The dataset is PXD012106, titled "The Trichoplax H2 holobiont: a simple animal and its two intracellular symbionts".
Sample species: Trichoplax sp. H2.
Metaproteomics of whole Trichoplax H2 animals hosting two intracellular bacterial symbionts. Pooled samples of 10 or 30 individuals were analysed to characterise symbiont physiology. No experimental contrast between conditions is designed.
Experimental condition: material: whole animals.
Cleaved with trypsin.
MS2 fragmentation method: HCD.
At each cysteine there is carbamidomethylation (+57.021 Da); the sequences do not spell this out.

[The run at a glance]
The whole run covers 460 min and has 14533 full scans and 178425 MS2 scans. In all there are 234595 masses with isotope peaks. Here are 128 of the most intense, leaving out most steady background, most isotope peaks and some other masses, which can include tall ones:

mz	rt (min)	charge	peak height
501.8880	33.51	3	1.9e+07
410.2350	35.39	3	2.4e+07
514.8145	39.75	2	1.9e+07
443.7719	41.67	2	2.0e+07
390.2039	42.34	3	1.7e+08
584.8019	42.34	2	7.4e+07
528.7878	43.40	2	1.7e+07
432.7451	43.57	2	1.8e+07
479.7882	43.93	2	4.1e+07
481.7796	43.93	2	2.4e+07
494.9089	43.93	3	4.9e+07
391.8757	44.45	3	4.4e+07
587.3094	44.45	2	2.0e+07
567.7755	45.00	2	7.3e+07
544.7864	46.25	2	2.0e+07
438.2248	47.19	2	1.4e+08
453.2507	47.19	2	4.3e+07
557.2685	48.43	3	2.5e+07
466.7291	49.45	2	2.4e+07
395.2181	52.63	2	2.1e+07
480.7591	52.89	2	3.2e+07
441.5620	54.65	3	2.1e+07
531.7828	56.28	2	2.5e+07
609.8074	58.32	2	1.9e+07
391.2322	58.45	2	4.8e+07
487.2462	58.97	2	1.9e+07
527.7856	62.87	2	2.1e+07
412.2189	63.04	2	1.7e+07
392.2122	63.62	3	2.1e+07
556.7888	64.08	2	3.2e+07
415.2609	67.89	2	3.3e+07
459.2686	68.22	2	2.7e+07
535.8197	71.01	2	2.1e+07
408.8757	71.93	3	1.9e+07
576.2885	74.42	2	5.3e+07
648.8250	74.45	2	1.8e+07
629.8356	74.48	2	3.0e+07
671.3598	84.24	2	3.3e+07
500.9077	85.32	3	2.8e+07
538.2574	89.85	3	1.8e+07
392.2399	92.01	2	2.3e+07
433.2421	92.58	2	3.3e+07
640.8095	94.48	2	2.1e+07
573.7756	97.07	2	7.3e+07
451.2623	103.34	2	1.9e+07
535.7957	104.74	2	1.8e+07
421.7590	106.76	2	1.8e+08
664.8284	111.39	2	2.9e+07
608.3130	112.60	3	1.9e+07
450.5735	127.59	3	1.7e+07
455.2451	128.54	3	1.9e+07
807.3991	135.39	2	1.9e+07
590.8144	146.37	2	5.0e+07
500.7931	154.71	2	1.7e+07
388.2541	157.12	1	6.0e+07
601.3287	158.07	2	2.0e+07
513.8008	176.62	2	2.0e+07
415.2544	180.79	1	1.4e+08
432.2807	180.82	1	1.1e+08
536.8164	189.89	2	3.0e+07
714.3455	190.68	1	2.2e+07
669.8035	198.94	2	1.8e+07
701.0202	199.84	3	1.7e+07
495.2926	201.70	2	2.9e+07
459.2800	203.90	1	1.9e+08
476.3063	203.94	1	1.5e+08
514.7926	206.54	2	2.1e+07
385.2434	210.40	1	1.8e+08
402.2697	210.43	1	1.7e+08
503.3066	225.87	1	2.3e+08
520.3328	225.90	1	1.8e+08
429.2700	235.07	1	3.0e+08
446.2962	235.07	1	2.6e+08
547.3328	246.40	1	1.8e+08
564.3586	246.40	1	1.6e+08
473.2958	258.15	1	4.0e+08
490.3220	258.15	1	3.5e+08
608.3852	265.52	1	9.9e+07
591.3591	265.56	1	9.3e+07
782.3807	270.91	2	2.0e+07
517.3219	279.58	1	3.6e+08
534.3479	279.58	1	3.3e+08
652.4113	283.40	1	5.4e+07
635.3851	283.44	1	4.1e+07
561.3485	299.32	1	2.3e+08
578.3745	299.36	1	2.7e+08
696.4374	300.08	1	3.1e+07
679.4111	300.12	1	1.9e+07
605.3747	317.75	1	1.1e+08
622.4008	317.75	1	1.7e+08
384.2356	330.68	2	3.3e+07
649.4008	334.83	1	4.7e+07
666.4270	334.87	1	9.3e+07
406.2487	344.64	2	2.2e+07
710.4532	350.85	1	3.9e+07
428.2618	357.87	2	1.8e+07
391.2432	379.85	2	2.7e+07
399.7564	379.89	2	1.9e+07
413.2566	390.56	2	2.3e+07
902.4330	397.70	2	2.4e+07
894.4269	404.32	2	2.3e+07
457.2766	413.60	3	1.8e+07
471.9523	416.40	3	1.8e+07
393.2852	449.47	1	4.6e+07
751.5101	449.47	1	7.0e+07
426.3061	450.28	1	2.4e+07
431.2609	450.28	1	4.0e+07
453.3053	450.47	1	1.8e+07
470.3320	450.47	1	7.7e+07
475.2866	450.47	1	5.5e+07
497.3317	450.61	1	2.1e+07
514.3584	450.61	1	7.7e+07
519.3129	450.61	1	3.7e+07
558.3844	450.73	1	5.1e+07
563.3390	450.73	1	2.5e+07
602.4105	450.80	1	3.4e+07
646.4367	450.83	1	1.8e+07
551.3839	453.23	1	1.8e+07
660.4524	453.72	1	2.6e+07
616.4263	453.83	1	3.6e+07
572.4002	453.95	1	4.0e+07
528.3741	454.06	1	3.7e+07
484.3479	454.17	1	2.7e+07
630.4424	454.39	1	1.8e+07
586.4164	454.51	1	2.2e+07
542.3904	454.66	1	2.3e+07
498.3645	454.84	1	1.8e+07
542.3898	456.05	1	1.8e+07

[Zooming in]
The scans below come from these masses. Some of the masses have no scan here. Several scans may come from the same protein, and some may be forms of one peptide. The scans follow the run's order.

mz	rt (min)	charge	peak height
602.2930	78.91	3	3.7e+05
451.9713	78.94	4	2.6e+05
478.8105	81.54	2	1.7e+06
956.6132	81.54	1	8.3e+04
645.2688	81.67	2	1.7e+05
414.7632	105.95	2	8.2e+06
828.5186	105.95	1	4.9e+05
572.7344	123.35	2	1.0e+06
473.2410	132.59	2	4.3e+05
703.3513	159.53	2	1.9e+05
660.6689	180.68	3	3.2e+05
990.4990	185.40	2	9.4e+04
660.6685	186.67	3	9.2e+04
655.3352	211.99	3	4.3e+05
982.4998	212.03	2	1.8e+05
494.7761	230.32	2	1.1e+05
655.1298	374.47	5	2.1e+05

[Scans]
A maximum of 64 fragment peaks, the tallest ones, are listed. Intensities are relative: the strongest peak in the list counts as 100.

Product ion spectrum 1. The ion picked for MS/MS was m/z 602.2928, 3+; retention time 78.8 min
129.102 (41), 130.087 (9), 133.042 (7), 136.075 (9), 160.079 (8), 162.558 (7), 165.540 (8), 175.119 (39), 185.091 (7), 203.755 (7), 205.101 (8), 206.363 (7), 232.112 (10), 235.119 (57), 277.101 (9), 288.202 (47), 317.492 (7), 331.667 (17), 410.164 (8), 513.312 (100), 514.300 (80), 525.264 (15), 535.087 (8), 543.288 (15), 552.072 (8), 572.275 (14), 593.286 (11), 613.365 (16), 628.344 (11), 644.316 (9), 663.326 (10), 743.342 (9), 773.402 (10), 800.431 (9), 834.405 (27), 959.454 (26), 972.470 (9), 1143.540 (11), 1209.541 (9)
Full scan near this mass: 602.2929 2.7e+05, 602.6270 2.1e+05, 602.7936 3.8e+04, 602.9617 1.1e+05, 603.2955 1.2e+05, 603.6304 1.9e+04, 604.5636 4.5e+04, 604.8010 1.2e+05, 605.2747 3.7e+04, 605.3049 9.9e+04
Ion assignments:
* 133.042 = C(cam) immonium
* 175.119 = y1
* 185.091 = internal-PS
* 235.119 = b2
* 288.202 = y2
* 331.667 = b6++
* 514.300 = y4
* 525.264 = internal-PSKPD
* 572.275 = y10++
* 613.365 = y5
* 644.316 = b6-H2O
* 773.402 = y6
* 834.405 = y15++
* 959.454 = y8
* 1143.540 = y10
Leading candidate: HPSKPDPSGECVPEIR
ID confidence: secure
Source protein: Retinoblastoma-binding protein 4 (TRIADDRAFT_60968, B3S9N2, Trichoplax adhaerens)

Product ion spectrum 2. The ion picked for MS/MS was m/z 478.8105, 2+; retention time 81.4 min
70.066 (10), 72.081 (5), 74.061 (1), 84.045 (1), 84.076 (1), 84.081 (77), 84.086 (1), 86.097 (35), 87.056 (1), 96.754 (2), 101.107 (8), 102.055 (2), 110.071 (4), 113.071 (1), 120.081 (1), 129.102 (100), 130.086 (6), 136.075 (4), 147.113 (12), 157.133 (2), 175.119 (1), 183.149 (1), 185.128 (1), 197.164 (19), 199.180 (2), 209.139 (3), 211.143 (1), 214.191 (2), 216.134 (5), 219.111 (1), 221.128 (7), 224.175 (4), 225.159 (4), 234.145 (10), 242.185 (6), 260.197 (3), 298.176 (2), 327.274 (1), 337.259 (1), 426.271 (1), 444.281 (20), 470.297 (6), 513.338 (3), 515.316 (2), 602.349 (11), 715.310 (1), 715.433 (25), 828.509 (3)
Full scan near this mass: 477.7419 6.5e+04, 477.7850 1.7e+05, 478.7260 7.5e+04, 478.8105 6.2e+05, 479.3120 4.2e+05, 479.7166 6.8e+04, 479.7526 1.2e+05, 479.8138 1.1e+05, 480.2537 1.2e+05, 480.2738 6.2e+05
Ion assignments:
* 70.066 = P immonium
* 84.081 = K-NH3 immonium
* 86.097 = L/I immonium
* 101.107 = a1
* 129.102 = y1-H2O
* 130.086 = y1-NH3
* 147.113 = y1
* 183.149 = internal-PL-CO
* 211.143 = internal-PL
* 214.191 = a2
* 216.134 = y2-H2O
* 224.175 = b2-H2O
* 225.159 = b2-NH3
* 234.145 = y2
* 242.185 = b2
* 298.176 = internal-PLS
* 327.274 = a3
* 337.259 = b3-H2O
* 426.271 = y4-H2O
* 444.281 = y4
* 470.297 = parent-NH3++
* 513.338 = b5
* 515.316 = y5
* 602.349 = y6
* 715.433 = y7
* 828.509 = y8
Leading candidate: KILSAPLSK
ID confidence: secure
Source protein: KOW domain-containing protein (TRIADDRAFT_63355, B3S343, Trichoplax adhaerens)

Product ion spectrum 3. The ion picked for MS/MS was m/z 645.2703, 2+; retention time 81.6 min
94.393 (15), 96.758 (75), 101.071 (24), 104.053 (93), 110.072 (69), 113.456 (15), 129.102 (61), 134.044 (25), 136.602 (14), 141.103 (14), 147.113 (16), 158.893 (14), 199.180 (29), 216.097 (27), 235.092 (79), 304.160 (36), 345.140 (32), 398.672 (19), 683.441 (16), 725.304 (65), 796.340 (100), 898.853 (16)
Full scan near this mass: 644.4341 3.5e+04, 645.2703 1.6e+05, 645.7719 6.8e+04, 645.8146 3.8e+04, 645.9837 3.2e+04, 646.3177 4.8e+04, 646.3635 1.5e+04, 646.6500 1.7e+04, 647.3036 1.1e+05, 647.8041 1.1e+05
Ion assignments:
* 101.071 = Q immonium
* 104.053 = M immonium
* 110.072 = H immonium
* 134.044 = y1
* 235.092 = y2
* 345.140 = y3-H2O
* 398.672 = b7++
* 725.304 = b6
* 796.340 = b7
Leading candidate: HTEEEVAMQTD
ID confidence: probable
Source protein: KOW domain-containing protein (TRIADDRAFT_63355, B3S343, Trichoplax adhaerens)

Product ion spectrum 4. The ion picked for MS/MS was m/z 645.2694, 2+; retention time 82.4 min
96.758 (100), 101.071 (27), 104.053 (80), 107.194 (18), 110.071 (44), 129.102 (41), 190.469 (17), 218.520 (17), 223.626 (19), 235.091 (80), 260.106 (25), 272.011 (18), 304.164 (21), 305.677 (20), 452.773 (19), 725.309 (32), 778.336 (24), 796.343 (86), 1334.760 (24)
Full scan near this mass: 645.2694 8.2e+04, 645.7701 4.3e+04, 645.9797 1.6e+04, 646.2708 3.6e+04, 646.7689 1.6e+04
The same precursor as scan 3. Shared peaks include that scan's b6, b7 and y2.
Ion assignments:
* 101.071 = Q immonium
* 104.053 = M immonium
* 110.071 = H immonium
* 235.091 = y2
* 260.106 = internal-MQ
* 725.309 = b6
* 778.336 = b7-H2O
* 796.343 = b7
Leading candidate: HTEEEVAMQTD
ID confidence: probable
Source protein: KOW domain-containing protein (TRIADDRAFT_63355, B3S343, Trichoplax adhaerens)

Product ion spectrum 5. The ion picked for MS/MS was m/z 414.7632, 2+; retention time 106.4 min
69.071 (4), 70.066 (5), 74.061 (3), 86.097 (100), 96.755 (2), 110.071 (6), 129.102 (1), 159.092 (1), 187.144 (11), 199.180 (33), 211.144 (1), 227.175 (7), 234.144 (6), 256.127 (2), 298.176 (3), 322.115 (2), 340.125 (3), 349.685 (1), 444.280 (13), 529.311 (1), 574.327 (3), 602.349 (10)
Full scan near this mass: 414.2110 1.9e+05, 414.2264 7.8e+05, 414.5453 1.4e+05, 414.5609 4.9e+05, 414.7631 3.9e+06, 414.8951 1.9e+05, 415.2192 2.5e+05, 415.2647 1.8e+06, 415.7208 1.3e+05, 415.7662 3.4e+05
Relative to scan 2, the neutral mass is about 128.09 Da lighter. The peaks in common include scan 2's y2, y4 and y6.
Ion assignments:
* 70.066 = P immonium
* 86.097 = L/I immonium
* 129.102 = y1-H2O
* 199.180 = a2
* 211.144 = internal-PL
* 227.175 = b2
* 234.144 = y2
* 256.127 = internal-SAP
* 298.176 = internal-PLS
* 444.280 = y4
* 602.349 = y6
Leading candidate: ILSAPLSK
ID confidence: probable
Source protein: KOW domain-containing protein (TRIADDRAFT_63355, B3S343, Trichoplax adhaerens)

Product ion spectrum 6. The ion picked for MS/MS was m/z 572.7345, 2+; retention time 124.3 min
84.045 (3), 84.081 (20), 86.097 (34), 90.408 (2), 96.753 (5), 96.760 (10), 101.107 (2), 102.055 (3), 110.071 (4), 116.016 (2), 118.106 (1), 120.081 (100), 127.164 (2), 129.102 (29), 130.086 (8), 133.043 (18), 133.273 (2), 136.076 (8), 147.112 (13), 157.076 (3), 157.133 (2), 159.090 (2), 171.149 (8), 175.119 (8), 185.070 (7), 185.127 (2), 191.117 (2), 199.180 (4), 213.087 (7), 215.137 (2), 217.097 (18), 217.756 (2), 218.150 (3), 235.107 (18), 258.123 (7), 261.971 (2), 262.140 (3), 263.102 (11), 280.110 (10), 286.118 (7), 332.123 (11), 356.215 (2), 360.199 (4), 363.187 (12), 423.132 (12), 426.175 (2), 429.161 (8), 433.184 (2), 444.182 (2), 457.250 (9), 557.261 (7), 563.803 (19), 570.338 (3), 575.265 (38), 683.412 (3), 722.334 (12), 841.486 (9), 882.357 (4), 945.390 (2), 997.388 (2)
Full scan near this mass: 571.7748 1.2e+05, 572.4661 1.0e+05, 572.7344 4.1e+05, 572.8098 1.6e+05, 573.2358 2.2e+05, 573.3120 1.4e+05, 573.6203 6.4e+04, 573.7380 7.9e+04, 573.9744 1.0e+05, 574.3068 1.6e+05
Ion assignments:
* 84.081 = K-NH3 immonium
* 101.107 = K immonium
* 120.081 = F immonium
* 129.102 = y1-H2O
* 130.086 = y1-NH3
* 133.043 = C(cam) immonium
* 147.112 = y1
* 213.087 = internal-PD
* 235.107 = a2
* 262.140 = y2
* 263.102 = b2
* 363.187 = y3
* 423.132 = b3
* 429.161 = internal-PDTD
* 557.261 = y5-H2O
* 575.265 = y5
* 722.334 = y6
* 882.357 = y7
* 997.388 = y8
Leading candidate: FDCFPDTDK
ID confidence: secure
Source protein: P-type domain-containing protein (TRIADDRAFT_56703, B3RWC6, Trichoplax adhaerens)

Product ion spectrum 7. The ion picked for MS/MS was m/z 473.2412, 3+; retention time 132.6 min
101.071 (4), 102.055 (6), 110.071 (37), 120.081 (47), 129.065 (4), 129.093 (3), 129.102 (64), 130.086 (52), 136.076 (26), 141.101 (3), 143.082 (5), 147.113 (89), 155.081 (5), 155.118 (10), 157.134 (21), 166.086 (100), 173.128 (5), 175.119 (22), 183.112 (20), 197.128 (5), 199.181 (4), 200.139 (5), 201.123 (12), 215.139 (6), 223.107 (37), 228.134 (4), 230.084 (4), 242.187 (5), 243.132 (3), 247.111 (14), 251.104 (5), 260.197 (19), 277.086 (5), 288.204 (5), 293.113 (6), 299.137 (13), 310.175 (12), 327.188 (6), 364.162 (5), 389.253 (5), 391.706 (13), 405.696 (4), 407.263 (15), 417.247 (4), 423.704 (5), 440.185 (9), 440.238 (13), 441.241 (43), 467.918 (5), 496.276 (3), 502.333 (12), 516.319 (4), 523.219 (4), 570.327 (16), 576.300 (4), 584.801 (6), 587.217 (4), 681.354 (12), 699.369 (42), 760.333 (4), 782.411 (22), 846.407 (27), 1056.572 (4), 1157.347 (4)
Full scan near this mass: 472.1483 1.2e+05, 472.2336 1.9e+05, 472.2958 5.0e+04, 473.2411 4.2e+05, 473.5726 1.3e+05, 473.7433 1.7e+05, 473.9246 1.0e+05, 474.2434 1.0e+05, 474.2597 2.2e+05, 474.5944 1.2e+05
Ion assignments: none made
Leading candidate: no confident match

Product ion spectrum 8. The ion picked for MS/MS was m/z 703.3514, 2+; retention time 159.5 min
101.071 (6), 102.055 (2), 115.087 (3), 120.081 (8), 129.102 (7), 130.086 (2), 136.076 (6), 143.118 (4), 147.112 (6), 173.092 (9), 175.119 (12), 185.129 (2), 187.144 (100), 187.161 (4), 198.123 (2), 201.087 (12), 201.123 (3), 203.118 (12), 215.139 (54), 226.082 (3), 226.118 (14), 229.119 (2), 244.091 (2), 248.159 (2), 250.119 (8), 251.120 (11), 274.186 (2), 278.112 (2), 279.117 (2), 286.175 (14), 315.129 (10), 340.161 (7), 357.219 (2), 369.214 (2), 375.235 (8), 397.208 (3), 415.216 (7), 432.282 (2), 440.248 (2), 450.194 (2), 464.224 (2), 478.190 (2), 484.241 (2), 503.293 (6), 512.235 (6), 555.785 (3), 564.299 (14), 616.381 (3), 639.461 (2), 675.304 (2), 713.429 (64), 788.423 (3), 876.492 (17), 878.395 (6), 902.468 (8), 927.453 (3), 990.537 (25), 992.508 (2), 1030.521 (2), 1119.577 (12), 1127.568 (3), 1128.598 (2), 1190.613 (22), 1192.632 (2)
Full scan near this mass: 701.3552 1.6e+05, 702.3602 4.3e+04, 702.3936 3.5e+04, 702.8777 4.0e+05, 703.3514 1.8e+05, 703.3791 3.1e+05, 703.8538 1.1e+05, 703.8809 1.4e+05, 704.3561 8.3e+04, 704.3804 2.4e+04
Ion assignments:
* 101.071 = Q immonium
* 120.081 = F immonium
* 129.102 = y1-H2O
* 130.086 = y1-NH3
* 147.112 = y1
* 248.159 = y2
* 251.120 = a2
* 279.117 = b2
* 432.282 = y4
* 555.785 = y10-NH3++
* 564.299 = y10++
* 788.423 = y7
* 902.468 = y8
* 1030.521 = y9
* 1127.568 = y10
Leading candidate: FMPQNPCVIATK
ID confidence: probable
Source protein: Retinoblastoma-binding protein 4 (TRIADDRAFT_60968, B3S9N2, Trichoplax adhaerens)
Probably mixed in: TLAENYPLQTVR, charge 2, m/z 702.88; its peaks: y1 175.119, b2 215.139, y2 274.186, b3 286.175, y3 375.235, b4 415.216, y4 503.293, y6 713.429, y7 876.492, y8 990.537, y9 1119.577, y10 1190.613

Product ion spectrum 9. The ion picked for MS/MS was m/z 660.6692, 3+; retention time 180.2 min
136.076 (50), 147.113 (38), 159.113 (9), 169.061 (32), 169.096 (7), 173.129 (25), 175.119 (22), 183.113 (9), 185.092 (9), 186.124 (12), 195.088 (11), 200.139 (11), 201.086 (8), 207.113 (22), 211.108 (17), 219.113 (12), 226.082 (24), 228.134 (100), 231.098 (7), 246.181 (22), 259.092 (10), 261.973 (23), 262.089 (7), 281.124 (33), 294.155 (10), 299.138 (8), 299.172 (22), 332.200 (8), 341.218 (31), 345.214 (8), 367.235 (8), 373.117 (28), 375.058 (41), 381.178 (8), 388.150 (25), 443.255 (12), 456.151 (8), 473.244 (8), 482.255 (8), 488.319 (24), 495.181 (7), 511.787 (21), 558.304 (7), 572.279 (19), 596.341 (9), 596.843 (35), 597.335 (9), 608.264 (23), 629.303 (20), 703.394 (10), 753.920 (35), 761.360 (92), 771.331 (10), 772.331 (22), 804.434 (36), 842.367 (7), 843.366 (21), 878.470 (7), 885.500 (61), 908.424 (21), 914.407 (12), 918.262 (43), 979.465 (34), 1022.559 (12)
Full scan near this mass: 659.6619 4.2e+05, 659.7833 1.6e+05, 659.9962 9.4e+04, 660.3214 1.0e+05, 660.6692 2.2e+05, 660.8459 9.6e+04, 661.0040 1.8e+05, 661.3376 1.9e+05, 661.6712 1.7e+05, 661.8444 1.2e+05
Ion assignments:
* 147.113 = y1
* 169.061 = b2
* 226.082 = b3
* 246.181 = y2
* 281.124 = internal-PSN-H2O
* 299.138 = internal-PSN
* 373.117 = b4
* 443.255 = y8++
* 456.151 = b5-H2O
* 511.787 = y9++
* 596.843 = y11++
* 703.394 = y13++
* 753.920 = y14++
* 804.434 = y15++
* 885.500 = y8
* 1022.559 = y9
Leading candidate: AN[-17.0265]GM[+15.9949]TTNVGIHPSNVEIVK
ID confidence: favoured
Source protein: KOW domain-containing protein (TRIADDRAFT_63355, B3S343, Trichoplax adhaerens), if the peptide is right

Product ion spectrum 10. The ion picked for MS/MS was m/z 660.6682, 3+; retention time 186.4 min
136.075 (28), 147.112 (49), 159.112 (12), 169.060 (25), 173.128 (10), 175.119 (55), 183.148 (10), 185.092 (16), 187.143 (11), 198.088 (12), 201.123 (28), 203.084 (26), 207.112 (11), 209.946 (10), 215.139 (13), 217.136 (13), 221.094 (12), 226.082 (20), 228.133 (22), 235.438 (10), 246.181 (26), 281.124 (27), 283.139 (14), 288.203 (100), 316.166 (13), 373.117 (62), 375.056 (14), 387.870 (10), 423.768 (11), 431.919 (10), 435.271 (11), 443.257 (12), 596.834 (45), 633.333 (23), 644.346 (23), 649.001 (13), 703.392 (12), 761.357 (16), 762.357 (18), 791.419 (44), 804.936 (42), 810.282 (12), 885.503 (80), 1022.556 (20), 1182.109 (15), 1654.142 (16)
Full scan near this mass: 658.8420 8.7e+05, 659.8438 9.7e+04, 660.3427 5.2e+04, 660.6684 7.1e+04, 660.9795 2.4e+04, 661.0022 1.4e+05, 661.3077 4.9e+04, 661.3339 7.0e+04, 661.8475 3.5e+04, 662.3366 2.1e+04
Ion assignments:
* 147.112 = y1
* 169.060 = b2
* 198.088 = a3
* 226.082 = b3
* 246.181 = y2
* 373.117 = b4
* 443.257 = y8++
* 596.834 = y11++
* 703.392 = y13++
* 885.503 = y8
* 1022.556 = y9
Leading candidate: AN[-17.0265]GM[+15.9949]TTNVGIHPSNVEIVK
ID confidence: favoured
Source protein: KOW domain-containing protein (TRIADDRAFT_63355, B3S343, Trichoplax adhaerens), if the peptide is right

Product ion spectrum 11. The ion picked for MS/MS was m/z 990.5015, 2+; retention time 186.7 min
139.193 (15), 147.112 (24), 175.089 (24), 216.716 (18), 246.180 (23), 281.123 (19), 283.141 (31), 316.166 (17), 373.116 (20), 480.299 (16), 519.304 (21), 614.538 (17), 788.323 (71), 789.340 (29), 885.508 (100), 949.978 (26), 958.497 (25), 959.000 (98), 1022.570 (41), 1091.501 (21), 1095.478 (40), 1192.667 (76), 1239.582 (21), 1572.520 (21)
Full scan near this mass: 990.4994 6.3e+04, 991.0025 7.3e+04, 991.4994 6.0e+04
Ion assignments:
* 147.112 = y1
* 246.180 = y2
* 373.116 = b4
* 788.323 = b8
* 885.508 = y8
* 958.497 = parent-CH4SO++
* 1022.570 = y9
* 1095.478 = b11
* 1192.667 = y11
Leading candidate: AN[-17.0265]GM[+15.9949]TTNVGIHPSNVEIVK
ID confidence: outside chance
Source protein: KOW domain-containing protein (TRIADDRAFT_63355, B3S343, Trichoplax adhaerens), if the peptide is right

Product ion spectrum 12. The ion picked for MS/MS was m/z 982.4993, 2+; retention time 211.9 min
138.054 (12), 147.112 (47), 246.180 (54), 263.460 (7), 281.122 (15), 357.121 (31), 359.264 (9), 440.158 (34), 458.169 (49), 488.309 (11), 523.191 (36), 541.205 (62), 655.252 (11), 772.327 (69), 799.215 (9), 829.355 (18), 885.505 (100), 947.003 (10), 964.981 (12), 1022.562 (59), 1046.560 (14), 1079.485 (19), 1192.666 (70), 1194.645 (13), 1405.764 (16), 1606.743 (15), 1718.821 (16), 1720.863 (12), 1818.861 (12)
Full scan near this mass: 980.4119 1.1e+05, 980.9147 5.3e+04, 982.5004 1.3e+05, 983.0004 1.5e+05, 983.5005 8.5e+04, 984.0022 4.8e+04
Ion assignments:
* 147.112 = y1
* 246.180 = y2
* 357.121 = b4
* 359.264 = y3
* 440.158 = b5-H2O
* 458.169 = b5
* 488.309 = y4
* 541.205 = b6-H2O
* 655.252 = b7-H2O
* 772.327 = b8
* 829.355 = b9
* 885.505 = y8
* 1022.562 = y9
* 1079.485 = b11
* 1192.666 = y11
* 1405.764 = y13
* 1718.821 = b17
Leading candidate: AN[-17.0265]GMTTNVGIHPSNVEIVK
ID confidence: favoured
Source protein: KOW domain-containing protein (TRIADDRAFT_63355, B3S343, Trichoplax adhaerens), if the peptide is right

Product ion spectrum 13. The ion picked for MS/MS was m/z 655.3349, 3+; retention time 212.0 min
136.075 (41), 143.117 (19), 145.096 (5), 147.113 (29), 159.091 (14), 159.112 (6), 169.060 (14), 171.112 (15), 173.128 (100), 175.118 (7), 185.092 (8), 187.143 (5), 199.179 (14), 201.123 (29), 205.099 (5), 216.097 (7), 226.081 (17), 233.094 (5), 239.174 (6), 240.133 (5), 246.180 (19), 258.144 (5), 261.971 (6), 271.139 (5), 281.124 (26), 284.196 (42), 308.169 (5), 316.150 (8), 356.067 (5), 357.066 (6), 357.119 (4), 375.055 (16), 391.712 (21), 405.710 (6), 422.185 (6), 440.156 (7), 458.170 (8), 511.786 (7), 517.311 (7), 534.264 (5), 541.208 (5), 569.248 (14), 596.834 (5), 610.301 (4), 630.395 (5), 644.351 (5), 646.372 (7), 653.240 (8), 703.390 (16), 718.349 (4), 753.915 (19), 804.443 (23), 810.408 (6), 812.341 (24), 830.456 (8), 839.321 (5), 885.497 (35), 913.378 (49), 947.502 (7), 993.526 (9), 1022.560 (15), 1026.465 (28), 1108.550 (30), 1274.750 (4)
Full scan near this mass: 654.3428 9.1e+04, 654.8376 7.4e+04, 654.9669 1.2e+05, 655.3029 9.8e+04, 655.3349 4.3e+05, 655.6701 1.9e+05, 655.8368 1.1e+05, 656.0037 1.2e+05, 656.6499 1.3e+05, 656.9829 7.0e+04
Ion assignments:
* 147.113 = y1
* 169.060 = b2
* 226.081 = b3
* 246.180 = y2
* 271.139 = internal-NVG
* 308.169 = internal-GIH
* 357.119 = b4
* 440.156 = b5-H2O
* 458.170 = b5
* 511.786 = y9++
* 541.208 = b6-H2O
* 596.834 = y11++
* 646.372 = y12++
* 703.390 = y13++
* 753.915 = y14++
* 804.443 = y15++
* 885.497 = y8
* 1022.560 = y9
Leading candidate: AN[-17.0265]GMTTNVGIHPSNVEIVK
ID confidence: favoured
Source protein: KOW domain-containing protein (TRIADDRAFT_63355, B3S343, Trichoplax adhaerens), if the peptide is right

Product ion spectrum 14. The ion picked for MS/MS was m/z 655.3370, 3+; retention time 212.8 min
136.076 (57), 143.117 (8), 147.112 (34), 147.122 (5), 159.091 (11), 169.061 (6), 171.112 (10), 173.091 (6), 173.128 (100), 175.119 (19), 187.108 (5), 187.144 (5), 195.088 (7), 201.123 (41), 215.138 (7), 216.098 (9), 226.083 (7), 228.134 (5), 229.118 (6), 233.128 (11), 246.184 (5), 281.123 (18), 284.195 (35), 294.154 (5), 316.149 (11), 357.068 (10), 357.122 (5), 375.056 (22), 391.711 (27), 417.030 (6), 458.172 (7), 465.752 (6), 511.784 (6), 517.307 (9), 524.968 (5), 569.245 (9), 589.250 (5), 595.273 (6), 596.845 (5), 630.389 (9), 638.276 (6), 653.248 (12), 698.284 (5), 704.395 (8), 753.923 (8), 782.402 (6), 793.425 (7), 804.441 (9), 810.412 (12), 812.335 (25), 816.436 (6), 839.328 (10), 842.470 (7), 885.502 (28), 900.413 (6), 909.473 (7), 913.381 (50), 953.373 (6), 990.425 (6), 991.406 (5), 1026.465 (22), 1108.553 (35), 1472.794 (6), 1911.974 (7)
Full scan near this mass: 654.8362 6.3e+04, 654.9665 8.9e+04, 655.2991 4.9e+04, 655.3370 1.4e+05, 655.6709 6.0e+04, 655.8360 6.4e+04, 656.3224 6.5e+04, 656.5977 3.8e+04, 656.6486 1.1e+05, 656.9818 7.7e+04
Ion assignments:
* 147.112 = y1
* 169.061 = b2
* 226.083 = b3
* 246.184 = y2
* 357.122 = b4
* 458.172 = b5
* 511.784 = y9++
* 596.845 = y11++
* 753.923 = y14++
* 804.441 = y15++
* 812.335 = b9-NH3
* 885.502 = y8
Leading candidate: AN[-17.0265]GMTTNVGIHPSNVEIVK
ID confidence: favoured
Source protein: KOW domain-containing protein (TRIADDRAFT_63355, B3S343, Trichoplax adhaerens), if the peptide is right

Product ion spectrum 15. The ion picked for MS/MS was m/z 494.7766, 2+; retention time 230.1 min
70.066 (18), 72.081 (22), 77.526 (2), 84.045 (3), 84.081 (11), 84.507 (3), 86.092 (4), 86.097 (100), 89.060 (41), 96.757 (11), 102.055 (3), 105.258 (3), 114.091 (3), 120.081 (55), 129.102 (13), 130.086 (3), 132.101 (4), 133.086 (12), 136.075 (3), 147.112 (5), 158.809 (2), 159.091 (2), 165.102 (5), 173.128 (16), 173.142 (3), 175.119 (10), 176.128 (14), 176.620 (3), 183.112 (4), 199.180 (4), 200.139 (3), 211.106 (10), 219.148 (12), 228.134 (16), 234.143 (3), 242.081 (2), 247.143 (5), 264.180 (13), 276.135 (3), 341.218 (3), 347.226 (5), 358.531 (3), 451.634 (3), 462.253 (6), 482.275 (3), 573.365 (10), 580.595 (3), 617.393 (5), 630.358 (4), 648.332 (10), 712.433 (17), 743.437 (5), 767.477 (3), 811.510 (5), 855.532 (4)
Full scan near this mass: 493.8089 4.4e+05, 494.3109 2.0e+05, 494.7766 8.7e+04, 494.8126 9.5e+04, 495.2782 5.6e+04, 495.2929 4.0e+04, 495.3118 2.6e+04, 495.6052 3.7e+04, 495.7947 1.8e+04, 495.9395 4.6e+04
Ion assignments:
* 84.081 = K-NH3 immonium
* 86.097 = L/I immonium
* 129.102 = y1-H2O
* 130.086 = y1-NH3
* 147.112 = y1
* 159.091 = W immonium
* 200.139 = a2
* 211.106 = b2-NH3
* 228.134 = b2
* 234.143 = y2
* 341.218 = b3
* 347.226 = y3
* 462.253 = y4
* 648.332 = y5
Leading candidate: LNIWDLSK
ID confidence: secure
Source protein: Retinoblastoma-binding protein 4 (TRIADDRAFT_60968, B3S9N2, Trichoplax adhaerens)

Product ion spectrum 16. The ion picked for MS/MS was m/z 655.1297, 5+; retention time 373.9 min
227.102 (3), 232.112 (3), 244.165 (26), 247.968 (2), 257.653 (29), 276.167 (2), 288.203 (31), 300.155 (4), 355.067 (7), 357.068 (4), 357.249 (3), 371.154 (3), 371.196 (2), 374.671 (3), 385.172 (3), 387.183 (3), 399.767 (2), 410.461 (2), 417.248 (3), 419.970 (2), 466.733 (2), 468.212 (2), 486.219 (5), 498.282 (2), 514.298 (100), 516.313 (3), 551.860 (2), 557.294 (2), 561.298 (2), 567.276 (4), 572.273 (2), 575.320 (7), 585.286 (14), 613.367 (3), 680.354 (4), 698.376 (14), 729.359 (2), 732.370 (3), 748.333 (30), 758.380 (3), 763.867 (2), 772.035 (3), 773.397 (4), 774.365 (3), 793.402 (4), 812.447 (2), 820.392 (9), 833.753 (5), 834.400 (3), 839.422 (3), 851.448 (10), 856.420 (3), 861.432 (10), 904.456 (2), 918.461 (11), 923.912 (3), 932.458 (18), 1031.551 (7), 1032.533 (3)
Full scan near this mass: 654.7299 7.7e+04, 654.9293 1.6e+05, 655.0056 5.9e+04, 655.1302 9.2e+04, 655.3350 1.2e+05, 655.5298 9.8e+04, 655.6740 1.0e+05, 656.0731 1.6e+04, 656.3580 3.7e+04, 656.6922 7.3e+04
Ion assignments:
* 227.102 = internal-PE
* 257.653 = y4++
* 288.203 = y2
* 300.155 = b3
* 371.154 = internal-PSGE
* 371.196 = b4
* 385.172 = internal-PTAD
* 417.248 = y3
* 468.212 = b5-H2O
* 486.219 = b5
* 514.298 = y4
* 557.294 = a6
* 567.276 = b6-H2O
* 572.273 = y10++
* 585.286 = b6
* 613.367 = y5
* 680.354 = b7-H2O
* 698.376 = b7
* 773.397 = y6
* 793.402 = b14-NH3++
* 820.392 = y21+++
* 834.400 = y15++
Leading candidate: TPTADVLIFDYTKHPSKPDPSGECVPEIR via the M+2 peak
ID confidence: probable
Source protein: Retinoblastoma-binding protein 4 (TRIADDRAFT_60968, B3S9N2, Trichoplax adhaerens)

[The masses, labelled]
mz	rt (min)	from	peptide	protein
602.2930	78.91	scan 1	HPSKPDPSGECVPEIR	Retinoblastoma-binding protein 4 (B3S9N2)
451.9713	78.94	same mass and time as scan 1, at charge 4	HPSKPDPSGECVPEIR	Retinoblastoma-binding protein 4 (B3S9N2)
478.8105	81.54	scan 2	KILSAPLSK	KOW domain-containing protein (B3S343)
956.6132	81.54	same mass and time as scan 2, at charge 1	KILSAPLSK	KOW domain-containing protein (B3S343)
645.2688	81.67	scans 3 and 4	HTEEEVAMQTD	KOW domain-containing protein (B3S343)
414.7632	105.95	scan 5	ILSAPLSK	KOW domain-containing protein (B3S343)
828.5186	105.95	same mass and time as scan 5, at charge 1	ILSAPLSK	KOW domain-containing protein (B3S343)
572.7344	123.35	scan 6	FDCFPDTDK	P-type domain-containing protein (B3RWC6)
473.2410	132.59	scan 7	not assigned	-
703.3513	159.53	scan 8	FMPQNPCVIATK	Retinoblastoma-binding protein 4 (B3S9N2)
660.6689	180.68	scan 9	AN[-17.0265]GM[+15.9949]TTNVGIHPSNVEIVK (uncertain)	KOW domain-containing protein (B3S343), if the peptide is right
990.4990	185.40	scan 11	AN[-17.0265]GM[+15.9949]TTNVGIHPSNVEIVK (only a guess)	KOW domain-containing protein (B3S343), if the peptide is right
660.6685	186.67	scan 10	AN[-17.0265]GM[+15.9949]TTNVGIHPSNVEIVK (uncertain)	KOW domain-containing protein (B3S343), if the peptide is right
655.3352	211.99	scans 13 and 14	AN[-17.0265]GMTTNVGIHPSNVEIVK (uncertain)	KOW domain-containing protein (B3S343), if the peptide is right
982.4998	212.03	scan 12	AN[-17.0265]GMTTNVGIHPSNVEIVK (uncertain)	KOW domain-containing protein (B3S343), if the peptide is right
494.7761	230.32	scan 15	LNIWDLSK	Retinoblastoma-binding protein 4 (B3S9N2)
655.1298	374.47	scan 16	TPTADVLIFDYTKHPSKPDPSGECVPEIR via the M+2 peak	Retinoblastoma-binding protein 4 (B3S9N2)

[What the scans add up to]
- Scans 1, 8, 15 and 16: 4 peptides of Retinoblastoma-binding protein 4 (TRIADDRAFT_60968, B3S9N2, Trichoplax adhaerens). These scans cover residues 134-174 and 344-351 of its 428 residues.
- Scans 2, 3, 4 and 5: 3 peptides of KOW domain-containing protein (TRIADDRAFT_63355, B3S343, Trichoplax adhaerens). These scans cover residues 28-36 and 135-145 of its 145 residues. Scans 9, 10, 11, 12, 13 and 14 may belong here too.